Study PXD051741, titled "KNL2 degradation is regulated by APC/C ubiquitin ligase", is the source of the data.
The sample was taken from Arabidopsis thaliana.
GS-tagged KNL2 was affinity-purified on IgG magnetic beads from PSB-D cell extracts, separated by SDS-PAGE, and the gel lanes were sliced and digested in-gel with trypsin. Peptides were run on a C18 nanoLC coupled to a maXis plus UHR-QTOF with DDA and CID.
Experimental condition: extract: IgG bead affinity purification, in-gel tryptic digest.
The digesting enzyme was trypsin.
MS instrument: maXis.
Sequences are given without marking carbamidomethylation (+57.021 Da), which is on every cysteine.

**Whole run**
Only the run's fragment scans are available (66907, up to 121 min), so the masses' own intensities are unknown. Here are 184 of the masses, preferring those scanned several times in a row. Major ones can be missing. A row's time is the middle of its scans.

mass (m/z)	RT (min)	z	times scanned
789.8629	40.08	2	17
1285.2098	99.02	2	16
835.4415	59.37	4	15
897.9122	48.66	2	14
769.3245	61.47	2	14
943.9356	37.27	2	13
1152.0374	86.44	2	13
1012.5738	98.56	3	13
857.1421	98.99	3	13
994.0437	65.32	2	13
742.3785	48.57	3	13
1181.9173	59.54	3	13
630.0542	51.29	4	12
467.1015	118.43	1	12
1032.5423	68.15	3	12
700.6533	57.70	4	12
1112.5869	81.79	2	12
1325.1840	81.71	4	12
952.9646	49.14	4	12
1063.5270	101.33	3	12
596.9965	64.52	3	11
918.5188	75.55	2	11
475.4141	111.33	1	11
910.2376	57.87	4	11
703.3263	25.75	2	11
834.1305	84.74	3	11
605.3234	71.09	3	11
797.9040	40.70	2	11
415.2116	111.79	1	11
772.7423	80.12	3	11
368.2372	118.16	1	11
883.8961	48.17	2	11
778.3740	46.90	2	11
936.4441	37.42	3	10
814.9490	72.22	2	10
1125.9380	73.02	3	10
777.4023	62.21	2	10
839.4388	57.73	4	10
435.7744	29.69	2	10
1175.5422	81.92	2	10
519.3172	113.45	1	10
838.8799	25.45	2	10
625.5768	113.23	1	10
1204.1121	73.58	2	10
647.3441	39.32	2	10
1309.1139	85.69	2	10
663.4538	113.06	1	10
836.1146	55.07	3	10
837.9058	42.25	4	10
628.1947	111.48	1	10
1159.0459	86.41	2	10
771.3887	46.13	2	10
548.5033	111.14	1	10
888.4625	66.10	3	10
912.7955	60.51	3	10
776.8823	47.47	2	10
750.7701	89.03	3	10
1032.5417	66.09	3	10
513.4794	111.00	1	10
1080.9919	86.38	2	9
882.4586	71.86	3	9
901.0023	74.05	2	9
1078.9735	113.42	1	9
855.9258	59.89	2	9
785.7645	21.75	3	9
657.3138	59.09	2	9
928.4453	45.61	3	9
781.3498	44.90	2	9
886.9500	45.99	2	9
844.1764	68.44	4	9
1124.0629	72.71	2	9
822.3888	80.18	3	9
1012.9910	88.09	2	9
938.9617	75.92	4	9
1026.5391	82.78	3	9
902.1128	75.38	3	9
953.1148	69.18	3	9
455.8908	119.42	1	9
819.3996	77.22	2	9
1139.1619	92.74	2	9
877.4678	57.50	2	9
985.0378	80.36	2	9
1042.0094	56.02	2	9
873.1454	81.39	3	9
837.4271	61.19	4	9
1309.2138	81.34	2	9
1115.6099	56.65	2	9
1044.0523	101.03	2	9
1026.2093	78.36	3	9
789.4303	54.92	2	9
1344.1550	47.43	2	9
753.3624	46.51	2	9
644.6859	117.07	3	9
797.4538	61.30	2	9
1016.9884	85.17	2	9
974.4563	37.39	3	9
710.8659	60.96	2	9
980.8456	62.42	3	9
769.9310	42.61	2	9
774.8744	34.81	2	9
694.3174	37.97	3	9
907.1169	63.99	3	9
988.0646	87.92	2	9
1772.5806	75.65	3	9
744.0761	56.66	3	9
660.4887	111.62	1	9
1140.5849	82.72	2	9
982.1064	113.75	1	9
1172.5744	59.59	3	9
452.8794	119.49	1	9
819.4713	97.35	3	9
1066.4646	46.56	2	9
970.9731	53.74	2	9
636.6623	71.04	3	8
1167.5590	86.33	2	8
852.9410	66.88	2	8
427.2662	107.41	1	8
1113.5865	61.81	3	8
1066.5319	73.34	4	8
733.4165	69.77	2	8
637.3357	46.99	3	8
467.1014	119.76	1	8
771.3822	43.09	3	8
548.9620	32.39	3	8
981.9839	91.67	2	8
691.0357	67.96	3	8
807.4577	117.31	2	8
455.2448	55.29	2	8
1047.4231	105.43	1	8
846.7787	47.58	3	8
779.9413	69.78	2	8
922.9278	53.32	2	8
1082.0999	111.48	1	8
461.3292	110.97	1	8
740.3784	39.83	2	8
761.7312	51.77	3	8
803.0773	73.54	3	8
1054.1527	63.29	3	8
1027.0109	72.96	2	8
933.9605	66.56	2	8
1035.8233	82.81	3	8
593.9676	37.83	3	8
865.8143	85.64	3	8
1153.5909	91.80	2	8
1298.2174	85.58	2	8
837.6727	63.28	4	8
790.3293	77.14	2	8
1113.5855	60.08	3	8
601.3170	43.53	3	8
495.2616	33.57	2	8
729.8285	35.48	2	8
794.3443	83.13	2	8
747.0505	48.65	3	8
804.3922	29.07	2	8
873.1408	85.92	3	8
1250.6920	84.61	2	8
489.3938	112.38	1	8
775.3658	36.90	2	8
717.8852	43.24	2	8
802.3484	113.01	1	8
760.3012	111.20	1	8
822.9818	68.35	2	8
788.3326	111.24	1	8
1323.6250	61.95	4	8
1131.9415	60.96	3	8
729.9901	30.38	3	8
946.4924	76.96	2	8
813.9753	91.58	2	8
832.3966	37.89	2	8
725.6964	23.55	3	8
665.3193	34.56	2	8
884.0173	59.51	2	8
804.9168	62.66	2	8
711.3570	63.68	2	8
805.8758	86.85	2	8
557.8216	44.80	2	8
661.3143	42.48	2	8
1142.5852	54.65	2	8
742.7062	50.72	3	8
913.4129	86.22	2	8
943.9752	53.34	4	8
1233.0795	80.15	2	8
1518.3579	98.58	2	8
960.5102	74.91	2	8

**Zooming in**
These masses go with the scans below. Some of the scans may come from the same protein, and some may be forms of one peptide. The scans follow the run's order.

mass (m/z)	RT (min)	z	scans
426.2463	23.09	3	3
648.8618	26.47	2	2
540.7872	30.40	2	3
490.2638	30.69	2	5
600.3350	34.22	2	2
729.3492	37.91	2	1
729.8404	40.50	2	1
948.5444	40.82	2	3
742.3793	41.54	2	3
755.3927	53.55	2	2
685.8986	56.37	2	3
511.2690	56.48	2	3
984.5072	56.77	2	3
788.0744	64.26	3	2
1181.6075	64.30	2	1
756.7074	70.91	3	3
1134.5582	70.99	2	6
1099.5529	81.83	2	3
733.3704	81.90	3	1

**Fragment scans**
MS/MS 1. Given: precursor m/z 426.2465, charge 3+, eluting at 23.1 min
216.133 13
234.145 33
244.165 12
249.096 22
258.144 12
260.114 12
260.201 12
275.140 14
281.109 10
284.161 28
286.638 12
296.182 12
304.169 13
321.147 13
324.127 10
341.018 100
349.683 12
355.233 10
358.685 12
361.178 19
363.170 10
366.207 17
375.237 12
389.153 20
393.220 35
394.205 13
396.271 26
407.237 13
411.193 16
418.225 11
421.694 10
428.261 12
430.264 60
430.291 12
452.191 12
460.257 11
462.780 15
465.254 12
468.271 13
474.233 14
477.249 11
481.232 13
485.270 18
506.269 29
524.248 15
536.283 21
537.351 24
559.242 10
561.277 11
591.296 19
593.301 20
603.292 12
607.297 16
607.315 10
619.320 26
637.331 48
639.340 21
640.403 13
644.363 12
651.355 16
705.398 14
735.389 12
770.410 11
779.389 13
Explained peaks: 216.13 (y2-H2O), 234.15 (y2), 284.16 (PVS internal), 430.26 (y4), 468.27 (y9++), 536.28 (b5), 619.32 (b6-H2O), 637.33 (b6), 640.40 (y6)
Assignment: IVEHGTPIPVSK - probable
Source protein: Protein BONZAI 2 (BON2, Q5S1W2) (or a close relative)

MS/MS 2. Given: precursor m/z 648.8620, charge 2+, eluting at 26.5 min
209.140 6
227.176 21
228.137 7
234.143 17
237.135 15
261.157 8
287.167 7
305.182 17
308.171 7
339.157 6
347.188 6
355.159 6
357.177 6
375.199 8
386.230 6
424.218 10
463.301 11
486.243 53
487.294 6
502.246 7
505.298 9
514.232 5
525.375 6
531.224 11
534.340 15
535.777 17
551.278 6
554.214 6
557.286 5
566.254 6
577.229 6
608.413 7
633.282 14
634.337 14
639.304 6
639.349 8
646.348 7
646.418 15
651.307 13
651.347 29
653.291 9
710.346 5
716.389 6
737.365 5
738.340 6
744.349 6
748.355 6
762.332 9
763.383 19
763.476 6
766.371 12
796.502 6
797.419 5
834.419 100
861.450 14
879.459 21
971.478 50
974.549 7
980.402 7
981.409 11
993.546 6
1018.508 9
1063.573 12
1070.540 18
Explained peaks: 209.14 (VH-CO internal), 227.18 (b2), 234.14 (y2), 237.14 (VH internal), 287.17 (y3-H2O), 305.18 (y3), 308.17 (VHA internal), 463.30 (b4), 486.24 (y9++), 487.29 (y5-H2O), 505.30 (y5), 534.34 (b5), 535.78 (y10++), 634.34 (y6), 763.38 (y7), 834.42 (y8), 861.45 (b8-H2O), 879.46 (b8), 971.48 (y9), 1063.57 (b10), 1070.54 (y10)
Assignment: LIVHAEESLASK - confident
Source protein: Protein BONZAI 2 (BON2, Q5S1W2)

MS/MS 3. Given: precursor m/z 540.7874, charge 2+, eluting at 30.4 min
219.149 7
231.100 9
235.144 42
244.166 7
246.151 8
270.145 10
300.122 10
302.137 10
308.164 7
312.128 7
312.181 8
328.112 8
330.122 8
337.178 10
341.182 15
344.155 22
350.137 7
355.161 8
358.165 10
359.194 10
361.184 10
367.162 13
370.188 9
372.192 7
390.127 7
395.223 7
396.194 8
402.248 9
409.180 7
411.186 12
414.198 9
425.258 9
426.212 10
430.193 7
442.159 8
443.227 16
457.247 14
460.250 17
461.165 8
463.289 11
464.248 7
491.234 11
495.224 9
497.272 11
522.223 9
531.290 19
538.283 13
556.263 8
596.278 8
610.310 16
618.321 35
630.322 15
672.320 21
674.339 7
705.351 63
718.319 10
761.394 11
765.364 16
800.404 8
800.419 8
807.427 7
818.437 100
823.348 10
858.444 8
Explained peaks: 235.14 (a2), 344.16 (y3-NH3), 359.19 (LSSA internal), 361.18 (y3), 443.23 (y4-NH3), 460.25 (y4), 531.29 (y5), 618.32 (y6), 705.35 (y7), 800.42 (y8-H2O), 818.44 (y8)
Assignment: YVLSSAVGER - confident
Source protein: Small-subunit processome Utp12 domain-containing protein (AXX17_At5g10940, A0A178UCI2)

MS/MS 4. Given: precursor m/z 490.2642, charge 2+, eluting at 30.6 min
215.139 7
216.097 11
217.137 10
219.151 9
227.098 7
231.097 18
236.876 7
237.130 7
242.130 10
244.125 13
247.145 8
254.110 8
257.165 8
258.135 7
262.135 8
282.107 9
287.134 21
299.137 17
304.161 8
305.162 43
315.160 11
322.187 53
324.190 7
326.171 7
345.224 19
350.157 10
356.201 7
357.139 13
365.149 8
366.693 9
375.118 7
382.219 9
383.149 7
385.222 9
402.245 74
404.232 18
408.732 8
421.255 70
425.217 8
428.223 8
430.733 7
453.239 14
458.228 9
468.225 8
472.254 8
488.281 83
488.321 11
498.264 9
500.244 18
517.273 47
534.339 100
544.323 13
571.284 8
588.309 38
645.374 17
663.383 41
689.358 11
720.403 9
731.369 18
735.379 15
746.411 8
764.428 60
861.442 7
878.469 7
Explained peaks: 216.10 (b2), 299.14 (b3-H2O), 305.16 (y2-NH3), 322.19 (y2), 404.23 (y3-NH3), 421.26 (y3), 430.73 (y7-H2O++), 534.34 (y4), 645.37 (y5-H2O), 663.38 (y5), 746.41 (y6-H2O), 764.43 (y6), 861.44 (y7-NH3), 878.47 (y7)
Assignment: TNTEIVFR - confident
Source protein: Protein BONZAI 2 (BON2, Q5S1W2)

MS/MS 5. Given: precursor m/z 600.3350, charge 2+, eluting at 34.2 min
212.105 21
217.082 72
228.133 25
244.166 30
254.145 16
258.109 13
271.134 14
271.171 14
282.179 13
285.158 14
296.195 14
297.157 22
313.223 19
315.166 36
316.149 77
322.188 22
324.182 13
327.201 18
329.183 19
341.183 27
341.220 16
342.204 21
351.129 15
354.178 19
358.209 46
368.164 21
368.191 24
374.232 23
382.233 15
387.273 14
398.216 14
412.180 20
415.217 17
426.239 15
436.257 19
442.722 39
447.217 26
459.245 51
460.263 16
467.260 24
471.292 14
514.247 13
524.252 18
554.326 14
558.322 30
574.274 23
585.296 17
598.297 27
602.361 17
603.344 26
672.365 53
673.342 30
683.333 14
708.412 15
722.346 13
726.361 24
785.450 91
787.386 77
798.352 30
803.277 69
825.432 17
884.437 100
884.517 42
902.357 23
Explained peaks: 217.08 (b2), 244.17 (y2), 297.16 (LNS-H2O internal), 315.17 (LNS internal), 316.15 (b3), 327.20 (VLN internal), 341.18 (y3-NH3), 358.21 (y3), 415.22 (b4), 471.29 (y4), 558.32 (y5), 672.37 (y6), 785.45 (y7), 825.43 (b8-NH3), 884.52 (y8)
Assignment: SEVVLNSLNPK - confident
Source protein: Protein BONZAI 2 (BON2, Q5S1W2)

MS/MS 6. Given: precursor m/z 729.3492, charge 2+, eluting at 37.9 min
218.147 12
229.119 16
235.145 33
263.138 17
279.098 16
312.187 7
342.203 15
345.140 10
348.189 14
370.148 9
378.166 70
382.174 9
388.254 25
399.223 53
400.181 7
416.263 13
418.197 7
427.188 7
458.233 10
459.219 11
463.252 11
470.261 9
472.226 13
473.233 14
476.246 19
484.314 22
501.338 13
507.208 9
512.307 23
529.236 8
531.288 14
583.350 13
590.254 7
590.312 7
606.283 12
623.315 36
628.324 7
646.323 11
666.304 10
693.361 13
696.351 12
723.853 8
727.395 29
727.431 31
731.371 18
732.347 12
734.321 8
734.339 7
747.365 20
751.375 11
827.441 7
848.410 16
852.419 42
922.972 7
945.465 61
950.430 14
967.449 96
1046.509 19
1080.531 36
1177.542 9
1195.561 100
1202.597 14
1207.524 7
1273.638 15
Explained peaks: 229.12 (DI internal), 235.15 (a2), 263.14 (b2), 279.10 (YD internal), 345.14 (DTQ internal), 348.19 (y3), 378.17 (b3), 418.20 (y7-NH3++), 458.23 (y4-H2O), 459.22 (y4-NH3), 476.25 (y4), 507.21 (YDID internal), 606.28 (b5), 623.32 (y5), 751.38 (y6), 852.42 (y7), 950.43 (y8-NH3), 967.45 (y8), 1080.53 (y9), 1177.54 (y10-H2O), 1195.56 (y10), 1207.52 (b10-NH3)
Assignment: VYDIDTQFQNSK - confident
Source protein: Protein BONZAI 2 (BON2, Q5S1W2)

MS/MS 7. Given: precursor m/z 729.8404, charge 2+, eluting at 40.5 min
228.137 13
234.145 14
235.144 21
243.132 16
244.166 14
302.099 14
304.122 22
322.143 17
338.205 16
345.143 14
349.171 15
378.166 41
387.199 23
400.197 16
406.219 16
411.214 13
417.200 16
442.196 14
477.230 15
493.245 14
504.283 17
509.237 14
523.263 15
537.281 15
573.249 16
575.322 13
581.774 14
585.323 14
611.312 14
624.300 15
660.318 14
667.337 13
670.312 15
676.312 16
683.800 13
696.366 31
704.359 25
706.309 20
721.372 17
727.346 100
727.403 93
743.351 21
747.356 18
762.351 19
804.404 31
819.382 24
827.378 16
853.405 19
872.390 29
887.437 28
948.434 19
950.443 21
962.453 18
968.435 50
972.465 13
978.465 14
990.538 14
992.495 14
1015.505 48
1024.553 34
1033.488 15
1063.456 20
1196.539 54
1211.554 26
Against scan 6, this peptide measures about 0.98 Da heavier. Recurring here: scan 6's b3. Moved by the same mass: scan 6's y3 to 349.17, y4 to 477.23, y5 to 624.30, y7 to 853.41, y8 to 968.44.
Explained peaks: 234.15 (y2), 235.14 (a2), 349.17 (y3), 378.17 (b3), 477.23 (y4), 624.30 (y5), 853.41 (y7), 968.44 (y8), 1196.54 (y10)
Assignment: VYDIDTQFQN[+0.9840]SK - confident
Source protein: Protein BONZAI 2 (BON2, Q5S1W2)

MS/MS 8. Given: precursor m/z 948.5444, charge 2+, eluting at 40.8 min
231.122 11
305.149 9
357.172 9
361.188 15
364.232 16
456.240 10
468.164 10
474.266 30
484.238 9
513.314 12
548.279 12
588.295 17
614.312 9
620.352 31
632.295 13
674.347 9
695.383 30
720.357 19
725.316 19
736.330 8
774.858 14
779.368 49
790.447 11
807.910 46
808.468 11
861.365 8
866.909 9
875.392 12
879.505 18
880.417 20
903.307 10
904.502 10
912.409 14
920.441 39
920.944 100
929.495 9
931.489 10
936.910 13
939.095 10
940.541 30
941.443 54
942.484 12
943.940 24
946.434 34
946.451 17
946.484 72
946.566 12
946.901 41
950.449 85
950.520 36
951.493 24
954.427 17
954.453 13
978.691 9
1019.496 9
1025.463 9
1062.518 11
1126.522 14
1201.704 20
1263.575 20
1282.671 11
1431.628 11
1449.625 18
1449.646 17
Explained peaks: 364.23 (b3), 620.35 (b6), 695.38 (y7), 808.47 (y8), 879.51 (y9), 904.50 (b9), 1201.70 (b12)
Assignment: LHLAGQGINLALPTGVGHK - probable
Source protein: Protein BONZAI 2 (BON2, Q5S1W2)

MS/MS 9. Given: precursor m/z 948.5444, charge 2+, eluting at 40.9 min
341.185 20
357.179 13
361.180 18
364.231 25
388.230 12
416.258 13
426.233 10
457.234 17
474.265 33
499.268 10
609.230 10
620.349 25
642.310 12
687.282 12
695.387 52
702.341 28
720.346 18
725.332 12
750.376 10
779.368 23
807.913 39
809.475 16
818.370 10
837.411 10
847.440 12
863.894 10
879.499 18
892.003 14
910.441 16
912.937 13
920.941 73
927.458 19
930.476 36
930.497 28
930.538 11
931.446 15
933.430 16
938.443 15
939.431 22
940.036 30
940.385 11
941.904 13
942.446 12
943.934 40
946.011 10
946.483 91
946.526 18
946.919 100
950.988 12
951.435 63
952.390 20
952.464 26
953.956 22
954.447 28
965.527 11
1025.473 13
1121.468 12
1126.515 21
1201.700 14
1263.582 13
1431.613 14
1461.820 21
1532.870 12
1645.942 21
Same precursor as scan 8 and at about the same time. Recurring here: scan 8's b3, b6, b12, y7 and y9.
Explained peaks: 364.23 (b3), 620.35 (b6), 695.39 (y7), 879.50 (y9), 892.00 (y18++), 940.04 (parent-NH3++), 1201.70 (b12), 1461.82 (y15), 1532.87 (y16), 1645.94 (y17)
Assignment: LHLAGQGINLALPTGVGHK - probable
Source protein: Protein BONZAI 2 (BON2, Q5S1W2)

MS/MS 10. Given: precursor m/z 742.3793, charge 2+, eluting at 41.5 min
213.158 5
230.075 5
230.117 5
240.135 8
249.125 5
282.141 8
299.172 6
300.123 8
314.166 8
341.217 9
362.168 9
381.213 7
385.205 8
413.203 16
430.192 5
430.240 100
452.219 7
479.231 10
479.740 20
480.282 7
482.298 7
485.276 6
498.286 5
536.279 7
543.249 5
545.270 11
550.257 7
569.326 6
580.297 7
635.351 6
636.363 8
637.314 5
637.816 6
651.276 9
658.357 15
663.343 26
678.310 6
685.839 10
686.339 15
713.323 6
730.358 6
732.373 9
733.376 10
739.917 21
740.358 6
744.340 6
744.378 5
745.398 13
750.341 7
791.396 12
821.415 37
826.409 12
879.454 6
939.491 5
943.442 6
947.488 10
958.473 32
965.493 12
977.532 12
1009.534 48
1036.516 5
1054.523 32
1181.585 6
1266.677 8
Explained peaks: 385.21 (a4), 413.20 (b4), 430.24 (y4), 479.74 (y8++), 536.28 (y9++), 545.27 (y5), 635.35 (a6), 637.31 (y11++), 637.82 (y11++ isotope), 658.36 (y6), 663.34 (b6), 685.84 (y12++), 686.34 (y12++ isotope), 713.32 (PDSLHY internal), 733.38 (parent-H2O++), 821.42 (y7), 826.41 (b7), 939.49 (b8), 958.47 (y8), 1036.52 (b9-H2O), 1054.52 (b9)
Assignment: LPDSLHYIDPTGR - confident
Source protein: Protein BONZAI 2 (BON2, Q5S1W2)

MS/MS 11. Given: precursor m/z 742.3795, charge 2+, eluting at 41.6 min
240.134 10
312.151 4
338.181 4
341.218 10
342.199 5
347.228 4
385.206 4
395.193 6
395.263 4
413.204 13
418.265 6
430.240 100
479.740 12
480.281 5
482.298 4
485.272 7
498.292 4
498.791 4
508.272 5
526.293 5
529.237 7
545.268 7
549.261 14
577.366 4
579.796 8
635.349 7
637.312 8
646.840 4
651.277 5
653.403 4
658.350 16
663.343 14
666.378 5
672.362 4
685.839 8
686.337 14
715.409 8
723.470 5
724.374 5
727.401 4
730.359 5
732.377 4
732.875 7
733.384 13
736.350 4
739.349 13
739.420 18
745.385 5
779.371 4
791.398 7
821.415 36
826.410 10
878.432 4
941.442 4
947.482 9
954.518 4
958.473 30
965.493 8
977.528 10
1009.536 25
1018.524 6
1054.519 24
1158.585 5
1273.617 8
Same precursor as scan 10 and at about the same time. Shared peaks include scan 10's y4, y5, y6, y7, y8, y8++, y11++ and y12++.
Explained peaks: 338.18 (SLH internal), 385.21 (a4), 395.19 (b4-H2O), 413.20 (b4), 430.24 (y4), 479.74 (y8++), 508.27 (b5-H2O), 529.24 (HYID internal), 545.27 (y5), 579.80 (y10++), 635.35 (a6), 637.31 (y11++), 658.35 (y6), 663.34 (b6), 685.84 (y12++), 821.42 (y7), 826.41 (b7), 941.44 (y8-NH3), 958.47 (y8), 1054.52 (b9), 1158.59 (y10), 1273.62 (y11)
Assignment: LPDSLHYIDPTGR - confident
Source protein: Protein BONZAI 2 (BON2, Q5S1W2)

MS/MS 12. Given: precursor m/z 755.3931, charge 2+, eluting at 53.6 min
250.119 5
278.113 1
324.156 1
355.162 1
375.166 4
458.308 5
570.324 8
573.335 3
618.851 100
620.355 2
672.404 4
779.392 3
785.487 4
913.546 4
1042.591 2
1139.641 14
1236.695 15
Explained peaks: nothing assigned
Assignment: NLSYASIIDGTDLK - possible
Source protein: Small-subunit processome Utp12 domain-containing protein (AXX17_At5g10940, A0A178UCI2), if the peptide is right

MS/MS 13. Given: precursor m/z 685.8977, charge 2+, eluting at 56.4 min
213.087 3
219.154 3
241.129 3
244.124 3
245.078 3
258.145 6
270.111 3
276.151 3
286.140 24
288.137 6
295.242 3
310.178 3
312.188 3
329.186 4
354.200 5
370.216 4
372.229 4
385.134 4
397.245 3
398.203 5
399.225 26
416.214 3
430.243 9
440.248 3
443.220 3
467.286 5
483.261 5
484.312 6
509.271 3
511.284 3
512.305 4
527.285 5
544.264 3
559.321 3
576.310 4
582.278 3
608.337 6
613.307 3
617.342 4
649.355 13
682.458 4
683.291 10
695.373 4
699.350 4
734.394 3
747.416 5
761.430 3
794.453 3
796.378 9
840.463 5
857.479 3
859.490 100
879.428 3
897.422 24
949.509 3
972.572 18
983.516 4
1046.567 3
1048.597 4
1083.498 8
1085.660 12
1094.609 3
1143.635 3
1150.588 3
Explained peaks: 258.15 (a3), 286.14 (b3), 399.23 (b4), 416.21 (TQSV internal), 430.24 (y8++), 440.25 (PITQ internal), 484.31 (a5), 512.31 (b5), 527.29 (PITQS internal), 649.36 (y6), 859.49 (y8), 972.57 (y9), 1085.66 (y10)
Assignment: DGILLPITQSVSK - probable
Source protein: Small-subunit processome Utp12 domain-containing protein (AXX17_At5g10940, A0A178UCI2)

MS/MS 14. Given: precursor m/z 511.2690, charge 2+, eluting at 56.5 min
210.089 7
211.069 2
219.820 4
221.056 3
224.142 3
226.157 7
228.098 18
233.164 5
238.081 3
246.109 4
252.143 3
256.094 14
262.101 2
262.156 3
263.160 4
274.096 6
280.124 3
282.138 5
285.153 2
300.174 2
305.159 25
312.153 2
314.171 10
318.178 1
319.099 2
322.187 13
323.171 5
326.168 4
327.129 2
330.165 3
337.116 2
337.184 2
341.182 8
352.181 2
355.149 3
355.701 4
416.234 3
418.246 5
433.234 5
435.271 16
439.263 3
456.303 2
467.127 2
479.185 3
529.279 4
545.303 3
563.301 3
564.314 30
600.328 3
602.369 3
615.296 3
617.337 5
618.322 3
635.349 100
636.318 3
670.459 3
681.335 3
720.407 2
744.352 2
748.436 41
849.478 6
Explained peaks: 246.11 (a3), 256.09 (b3-H2O), 305.16 (y2-NH3), 314.17 (LAE internal), 318.18 (y5++), 322.19 (y2), 418.25 (y3-NH3), 435.27 (y3), 564.31 (y4), 617.34 (y5-H2O), 618.32 (y5-NH3), 635.35 (y5), 748.44 (y6), 849.48 (y7)
Assignment: DGTLAELFR - confident
Source protein: Protein BONZAI 2 (BON2, Q5S1W2)

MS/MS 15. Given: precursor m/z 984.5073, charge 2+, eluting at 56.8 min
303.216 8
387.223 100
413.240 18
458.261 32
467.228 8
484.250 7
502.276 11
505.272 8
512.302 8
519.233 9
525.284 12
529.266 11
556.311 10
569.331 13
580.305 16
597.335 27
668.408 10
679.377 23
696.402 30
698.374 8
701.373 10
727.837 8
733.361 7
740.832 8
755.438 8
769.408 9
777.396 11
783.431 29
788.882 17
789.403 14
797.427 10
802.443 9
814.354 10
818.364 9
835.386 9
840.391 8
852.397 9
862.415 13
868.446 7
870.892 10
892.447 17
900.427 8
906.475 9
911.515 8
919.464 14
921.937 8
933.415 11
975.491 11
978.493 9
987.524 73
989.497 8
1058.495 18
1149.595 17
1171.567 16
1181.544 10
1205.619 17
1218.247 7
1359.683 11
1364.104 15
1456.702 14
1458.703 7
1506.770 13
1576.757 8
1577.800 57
Explained peaks: 303.22 (y2), 413.24 (b4), 505.27 (y4), 512.30 (b5), 569.33 (b6), 698.37 (b7), 797.43 (b8), 892.45 (y15++), 975.49 (parent-H2O++), 1058.50 (y8), 1171.57 (y9), 1456.70 (y12)
Assignment: AIVEVGEVLQFYDSDKR - confident
Source protein: Protein BONZAI 2 (BON2, Q5S1W2)

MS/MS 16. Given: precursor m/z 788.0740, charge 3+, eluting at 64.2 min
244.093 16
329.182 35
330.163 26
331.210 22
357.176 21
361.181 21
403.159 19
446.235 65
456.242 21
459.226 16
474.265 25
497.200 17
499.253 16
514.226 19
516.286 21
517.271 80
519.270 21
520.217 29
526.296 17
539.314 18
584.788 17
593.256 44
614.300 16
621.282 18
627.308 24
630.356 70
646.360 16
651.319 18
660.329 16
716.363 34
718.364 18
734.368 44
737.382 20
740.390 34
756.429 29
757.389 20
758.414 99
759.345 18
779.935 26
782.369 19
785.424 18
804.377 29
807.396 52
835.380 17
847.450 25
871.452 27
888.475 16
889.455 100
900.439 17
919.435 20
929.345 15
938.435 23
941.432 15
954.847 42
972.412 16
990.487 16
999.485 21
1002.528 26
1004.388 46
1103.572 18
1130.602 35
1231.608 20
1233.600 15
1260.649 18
Explained peaks: 244.09 (AN[+0.9840]G internal), 330.16 (b3), 331.21 (y3), 357.18 (LAN[+0.9840]G internal), 446.24 (y4), 499.25 (LQQE internal), 514.23 (QQEQ internal), 517.27 (y5), 621.28 (b5), 630.36 (y6), 716.36 (b6-H2O), 734.37 (b6), 758.41 (y7), 847.45 (b7), 871.45 (y15++), 889.46 (y8), 1002.53 (y9), 1103.57 (b9), 1130.60 (y10)
Assignment: SLEYQLLQQEQLMQLAN[+0.9840]GVR - confident
Source protein: GYF domain-containing protein (At1g24300, F4I983)

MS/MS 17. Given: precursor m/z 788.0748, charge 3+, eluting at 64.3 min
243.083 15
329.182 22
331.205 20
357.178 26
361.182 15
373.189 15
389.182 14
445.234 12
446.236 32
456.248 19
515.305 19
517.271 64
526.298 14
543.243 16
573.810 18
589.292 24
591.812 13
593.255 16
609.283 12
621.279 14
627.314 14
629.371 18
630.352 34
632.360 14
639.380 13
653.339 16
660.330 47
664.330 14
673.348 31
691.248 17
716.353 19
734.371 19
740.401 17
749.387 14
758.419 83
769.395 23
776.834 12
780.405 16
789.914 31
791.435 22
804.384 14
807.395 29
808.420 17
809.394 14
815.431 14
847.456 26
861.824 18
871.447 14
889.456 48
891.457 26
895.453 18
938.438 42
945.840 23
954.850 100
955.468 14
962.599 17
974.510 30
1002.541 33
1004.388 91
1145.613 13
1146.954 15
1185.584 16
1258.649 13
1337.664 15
The same precursor as scan 16 and at about the same time. Recurring here: that scan's b7, y3, y4, y5, y6, y7, y8 and y9.
Explained peaks: 331.21 (y3), 357.18 (LAN[+0.9840]G internal), 373.19 (QLM internal), 445.23 (y8++), 446.24 (y4), 517.27 (y5), 621.28 (b5), 630.35 (y6), 716.35 (b6-H2O), 734.37 (b6), 749.39 (y13-H2O++), 758.42 (y7), 847.46 (b7), 889.46 (y8), 1002.54 (y9)
Assignment: SLEYQLLQQEQLMQLAN[+0.9840]GVR - confident
Source protein: GYF domain-containing protein (At1g24300, F4I983)

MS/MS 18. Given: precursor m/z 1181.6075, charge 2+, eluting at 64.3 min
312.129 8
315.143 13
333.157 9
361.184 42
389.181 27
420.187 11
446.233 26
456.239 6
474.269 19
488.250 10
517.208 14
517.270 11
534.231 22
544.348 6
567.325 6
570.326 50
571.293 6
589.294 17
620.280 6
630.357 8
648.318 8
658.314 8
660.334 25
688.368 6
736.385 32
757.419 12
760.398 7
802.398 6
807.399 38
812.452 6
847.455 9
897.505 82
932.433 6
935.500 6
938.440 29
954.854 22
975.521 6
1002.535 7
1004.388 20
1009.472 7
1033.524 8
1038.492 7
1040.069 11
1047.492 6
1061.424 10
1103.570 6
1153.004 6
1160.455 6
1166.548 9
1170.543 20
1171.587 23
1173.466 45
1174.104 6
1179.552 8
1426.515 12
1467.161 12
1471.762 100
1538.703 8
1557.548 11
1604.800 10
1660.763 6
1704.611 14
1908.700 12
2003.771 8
Explained peaks: 446.23 (y4), 517.27 (y5), 630.36 (y6), 847.46 (b7), 935.50 (y16++), 975.52 (b8), 1002.54 (y9), 1103.57 (b9), 1604.80 (b13)
Assignment: SLEYQLLQQEQLMQLAN[+0.9840]GVR - possible; alternatively SLEYQLLQQEQLMQLANGVR[+0.9840] - unlikely
The doubt is over which residue is modified.
Source protein: GYF domain-containing protein (At1g24300, F4I983), if the peptide is right

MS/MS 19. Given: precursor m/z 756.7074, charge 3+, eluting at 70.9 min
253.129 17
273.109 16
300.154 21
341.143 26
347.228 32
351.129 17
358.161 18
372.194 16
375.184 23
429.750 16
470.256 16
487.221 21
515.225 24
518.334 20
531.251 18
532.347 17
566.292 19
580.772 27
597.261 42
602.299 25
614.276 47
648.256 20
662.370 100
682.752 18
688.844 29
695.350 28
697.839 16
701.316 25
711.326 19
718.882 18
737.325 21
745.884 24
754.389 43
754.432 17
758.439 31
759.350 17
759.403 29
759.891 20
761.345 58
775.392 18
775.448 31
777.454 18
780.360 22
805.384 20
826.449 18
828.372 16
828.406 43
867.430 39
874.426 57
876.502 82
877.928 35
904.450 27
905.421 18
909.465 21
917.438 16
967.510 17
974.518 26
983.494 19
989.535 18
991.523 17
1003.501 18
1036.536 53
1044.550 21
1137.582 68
Explained peaks: 300.15 (LGE internal), 347.23 (y3), 358.16 (b3), 429.75 (y8-H2O++), 597.26 (b5-NH3), 614.28 (b5), 662.37 (y6), 688.84 (y13-H2O++), 697.84 (y13++), 745.88 (y14-NH3++), 754.39 (y14++), 758.44 (y7-NH3), 761.35 (b6), 775.45 (y7), 874.43 (b7), 876.50 (y8), 1036.54 (y9), 1137.58 (y10)
Assignment: LDEQQFLGEATCTLSEVVTK - confident
Source protein: Protein BONZAI 2 (BON2, Q5S1W2)

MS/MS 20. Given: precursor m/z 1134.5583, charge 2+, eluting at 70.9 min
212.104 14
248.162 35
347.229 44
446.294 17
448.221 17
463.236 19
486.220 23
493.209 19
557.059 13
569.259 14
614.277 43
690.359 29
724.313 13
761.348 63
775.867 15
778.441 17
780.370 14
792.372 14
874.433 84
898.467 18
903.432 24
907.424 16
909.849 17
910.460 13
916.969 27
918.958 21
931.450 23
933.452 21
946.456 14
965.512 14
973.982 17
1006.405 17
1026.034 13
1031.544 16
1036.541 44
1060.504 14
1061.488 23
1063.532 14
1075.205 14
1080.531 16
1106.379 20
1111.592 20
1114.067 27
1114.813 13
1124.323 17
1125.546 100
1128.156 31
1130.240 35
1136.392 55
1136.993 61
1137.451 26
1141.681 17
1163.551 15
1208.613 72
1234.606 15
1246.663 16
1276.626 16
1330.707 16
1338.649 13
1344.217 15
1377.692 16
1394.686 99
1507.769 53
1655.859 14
The same neutral mass as scan 19, at another charge and at about the same time. The peaks in common include scan 19's b5, b6, b7, y3 and y9.
Explained peaks: 248.16 (y2), 347.23 (y3), 446.29 (y4), 486.22 (b4), 614.28 (b5), 761.35 (b6), 874.43 (b7), 931.45 (b8), 1036.54 (y9), 1060.50 (b9), 1125.55 (parent-H2O++), 1208.61 (y11), 1394.69 (y13), 1507.77 (y14)
Assignment: LDEQQFLGEATCTLSEVVTK - confident
Source protein: Protein BONZAI 2 (BON2, Q5S1W2)

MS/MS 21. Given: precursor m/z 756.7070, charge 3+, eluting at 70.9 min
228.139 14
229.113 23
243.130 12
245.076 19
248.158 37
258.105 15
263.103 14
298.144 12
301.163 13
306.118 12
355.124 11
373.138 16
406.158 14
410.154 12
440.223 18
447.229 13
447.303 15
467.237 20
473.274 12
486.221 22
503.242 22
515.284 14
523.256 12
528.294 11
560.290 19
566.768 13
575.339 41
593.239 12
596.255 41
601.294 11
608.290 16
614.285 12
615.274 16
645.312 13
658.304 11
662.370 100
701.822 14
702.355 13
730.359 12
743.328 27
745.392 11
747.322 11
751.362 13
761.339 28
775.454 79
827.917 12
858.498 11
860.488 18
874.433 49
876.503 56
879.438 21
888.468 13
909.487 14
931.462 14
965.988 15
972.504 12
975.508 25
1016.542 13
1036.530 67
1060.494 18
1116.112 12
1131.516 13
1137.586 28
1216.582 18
The same precursor as scan 19 and at about the same time. Recurring here: that scan's b5, b6, b7, y6, y7, y8, y9 and y10.
Explained peaks: 245.08 (DE internal), 248.16 (y2), 486.22 (b4), 560.29 (y10-H2O++), 575.34 (y5), 614.29 (b5), 662.37 (y6), 743.33 (b6-H2O), 745.39 (y14-H2O++), 761.34 (b6), 775.45 (y7), 827.92 (y15++), 858.50 (y8-H2O), 874.43 (b7), 876.50 (y8), 931.46 (b8), 1036.53 (y9), 1060.49 (b9), 1131.52 (b10), 1137.59 (y10)
Assignment: LDEQQFLGEATCTLSEVVTK - confident
Source protein: Protein BONZAI 2 (BON2, Q5S1W2)

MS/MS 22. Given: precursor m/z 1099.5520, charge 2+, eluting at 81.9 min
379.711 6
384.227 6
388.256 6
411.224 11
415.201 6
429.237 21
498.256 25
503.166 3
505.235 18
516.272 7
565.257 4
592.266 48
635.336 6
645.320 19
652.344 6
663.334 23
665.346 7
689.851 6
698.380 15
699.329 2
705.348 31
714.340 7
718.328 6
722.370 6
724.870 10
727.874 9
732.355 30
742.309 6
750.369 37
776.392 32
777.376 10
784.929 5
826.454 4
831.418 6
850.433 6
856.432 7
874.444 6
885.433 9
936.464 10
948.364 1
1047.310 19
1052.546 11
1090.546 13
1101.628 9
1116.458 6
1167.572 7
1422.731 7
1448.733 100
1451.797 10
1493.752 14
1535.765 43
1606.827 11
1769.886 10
Explained peaks: 411.22 (b4-H2O), 429.24 (b4), 498.26 (b5-H2O), 505.24 (y5), 516.27 (b5), 592.27 (y6), 635.34 (a6), 645.32 (b6-H2O), 663.33 (b6), 705.35 (y7), 722.37 (a7), 724.87 (y14++), 732.36 (b7-H2O), 750.37 (b7), 776.39 (y8), 885.43 (y17++), 1052.55 (y10), 1090.55 (parent-H2O++), 1167.57 (y11), 1422.73 (b13), 1448.73 (y14), 1493.75 (b14), 1535.77 (y15), 1606.83 (b15), 1769.89 (y17)
Assignment: DVLTSFSPALDYLALSTGDGR - confident
Source protein: Small-subunit processome Utp12 domain-containing protein (AXX17_At5g10940, A0A178UCI2)

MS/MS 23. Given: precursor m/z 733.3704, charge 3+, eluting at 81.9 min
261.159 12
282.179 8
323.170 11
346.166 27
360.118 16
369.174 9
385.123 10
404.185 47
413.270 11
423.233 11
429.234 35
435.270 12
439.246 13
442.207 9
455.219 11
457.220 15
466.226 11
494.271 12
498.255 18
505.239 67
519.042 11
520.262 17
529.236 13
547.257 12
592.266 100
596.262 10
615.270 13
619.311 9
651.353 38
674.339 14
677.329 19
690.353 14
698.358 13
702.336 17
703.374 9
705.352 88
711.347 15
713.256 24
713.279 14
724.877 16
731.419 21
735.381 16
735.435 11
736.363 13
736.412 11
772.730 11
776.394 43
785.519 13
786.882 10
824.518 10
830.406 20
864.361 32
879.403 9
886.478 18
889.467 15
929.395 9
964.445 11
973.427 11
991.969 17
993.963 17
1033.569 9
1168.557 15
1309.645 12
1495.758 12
Same neutral mass as scan 22, in a different charge state and at about the same time. The peaks in common include that scan's b4, y5, y6, y7, y8 and y14++.
Explained peaks: 282.18 (PAL internal), 404.19 (y4), 429.23 (b4), 498.26 (b5-H2O), 505.24 (y5), 592.27 (y6), 705.35 (y7), 724.88 (y14++), 776.39 (y8), 889.47 (y9), 1309.65 (b12)
Assignment: DVLTSFSPALDYLALSTGDGR - probable
Source protein: Small-subunit processome Utp12 domain-containing protein (AXX17_At5g10940, A0A178UCI2)

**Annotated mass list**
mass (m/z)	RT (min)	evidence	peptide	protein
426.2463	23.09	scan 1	IVEHGTPIPVSK	BON2 (or a close relative)
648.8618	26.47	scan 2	LIVHAEESLASK	BON2
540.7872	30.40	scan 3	YVLSSAVGER	Small-subunit processome Utp12 domain-containing protein (A0A178UCI2)
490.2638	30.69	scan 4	TNTEIVFR	BON2
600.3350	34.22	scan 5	SEVVLNSLNPK	BON2
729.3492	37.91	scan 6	VYDIDTQFQNSK	BON2
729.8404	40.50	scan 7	VYDIDTQFQN[+0.9840]SK	BON2
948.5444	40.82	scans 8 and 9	LHLAGQGINLALPTGVGHK	BON2
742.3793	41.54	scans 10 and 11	LPDSLHYIDPTGR	BON2
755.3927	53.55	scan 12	NLSYASIIDGTDLK (uncertain)	Small-subunit processome Utp12 domain-containing protein (A0A178UCI2), if the peptide is right
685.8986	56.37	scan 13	DGILLPITQSVSK	Small-subunit processome Utp12 domain-containing protein (A0A178UCI2)
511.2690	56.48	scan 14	DGTLAELFR	BON2
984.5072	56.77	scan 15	AIVEVGEVLQFYDSDKR	BON2
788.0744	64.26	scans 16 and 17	SLEYQLLQQEQLMQLAN[+0.9840]GVR	GYF domain-containing protein (F4I983)
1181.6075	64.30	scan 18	SLEYQLLQQEQLMQLAN[+0.9840]GVR (only a guess)	GYF domain-containing protein (F4I983), if the peptide is right
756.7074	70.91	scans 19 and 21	LDEQQFLGEATCTLSEVVTK	BON2
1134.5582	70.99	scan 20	LDEQQFLGEATCTLSEVVTK	BON2
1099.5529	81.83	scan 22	DVLTSFSPALDYLALSTGDGR	Small-subunit processome Utp12 domain-containing protein (A0A178UCI2)
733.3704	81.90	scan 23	DVLTSFSPALDYLALSTGDGR	Small-subunit processome Utp12 domain-containing protein (A0A178UCI2)

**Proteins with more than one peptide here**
- Scans 1, 2, 4, 5, 6, 7, 8, 9, 10, 11, 14, 15, 19, 20 and 21: 10 peptides of Protein BONZAI 2 (BON2, Q5S1W2). These scans cover residues 79-98, 119-130, 136-155, 182-201, 223-234, 292-310, 360-372 and 379-395 of its 586 residues. 1 of the peptides could also come from a close relative.
- Scans 3, 13, 22 and 23: 3 peptides of Small-subunit processome Utp12 domain-containing protein (AXX17_At5g10940, A0A178UCI2). These scans cover residues 8-28, 212-221 and 355-367 of its 688 residues. Scan 12 may belong here too.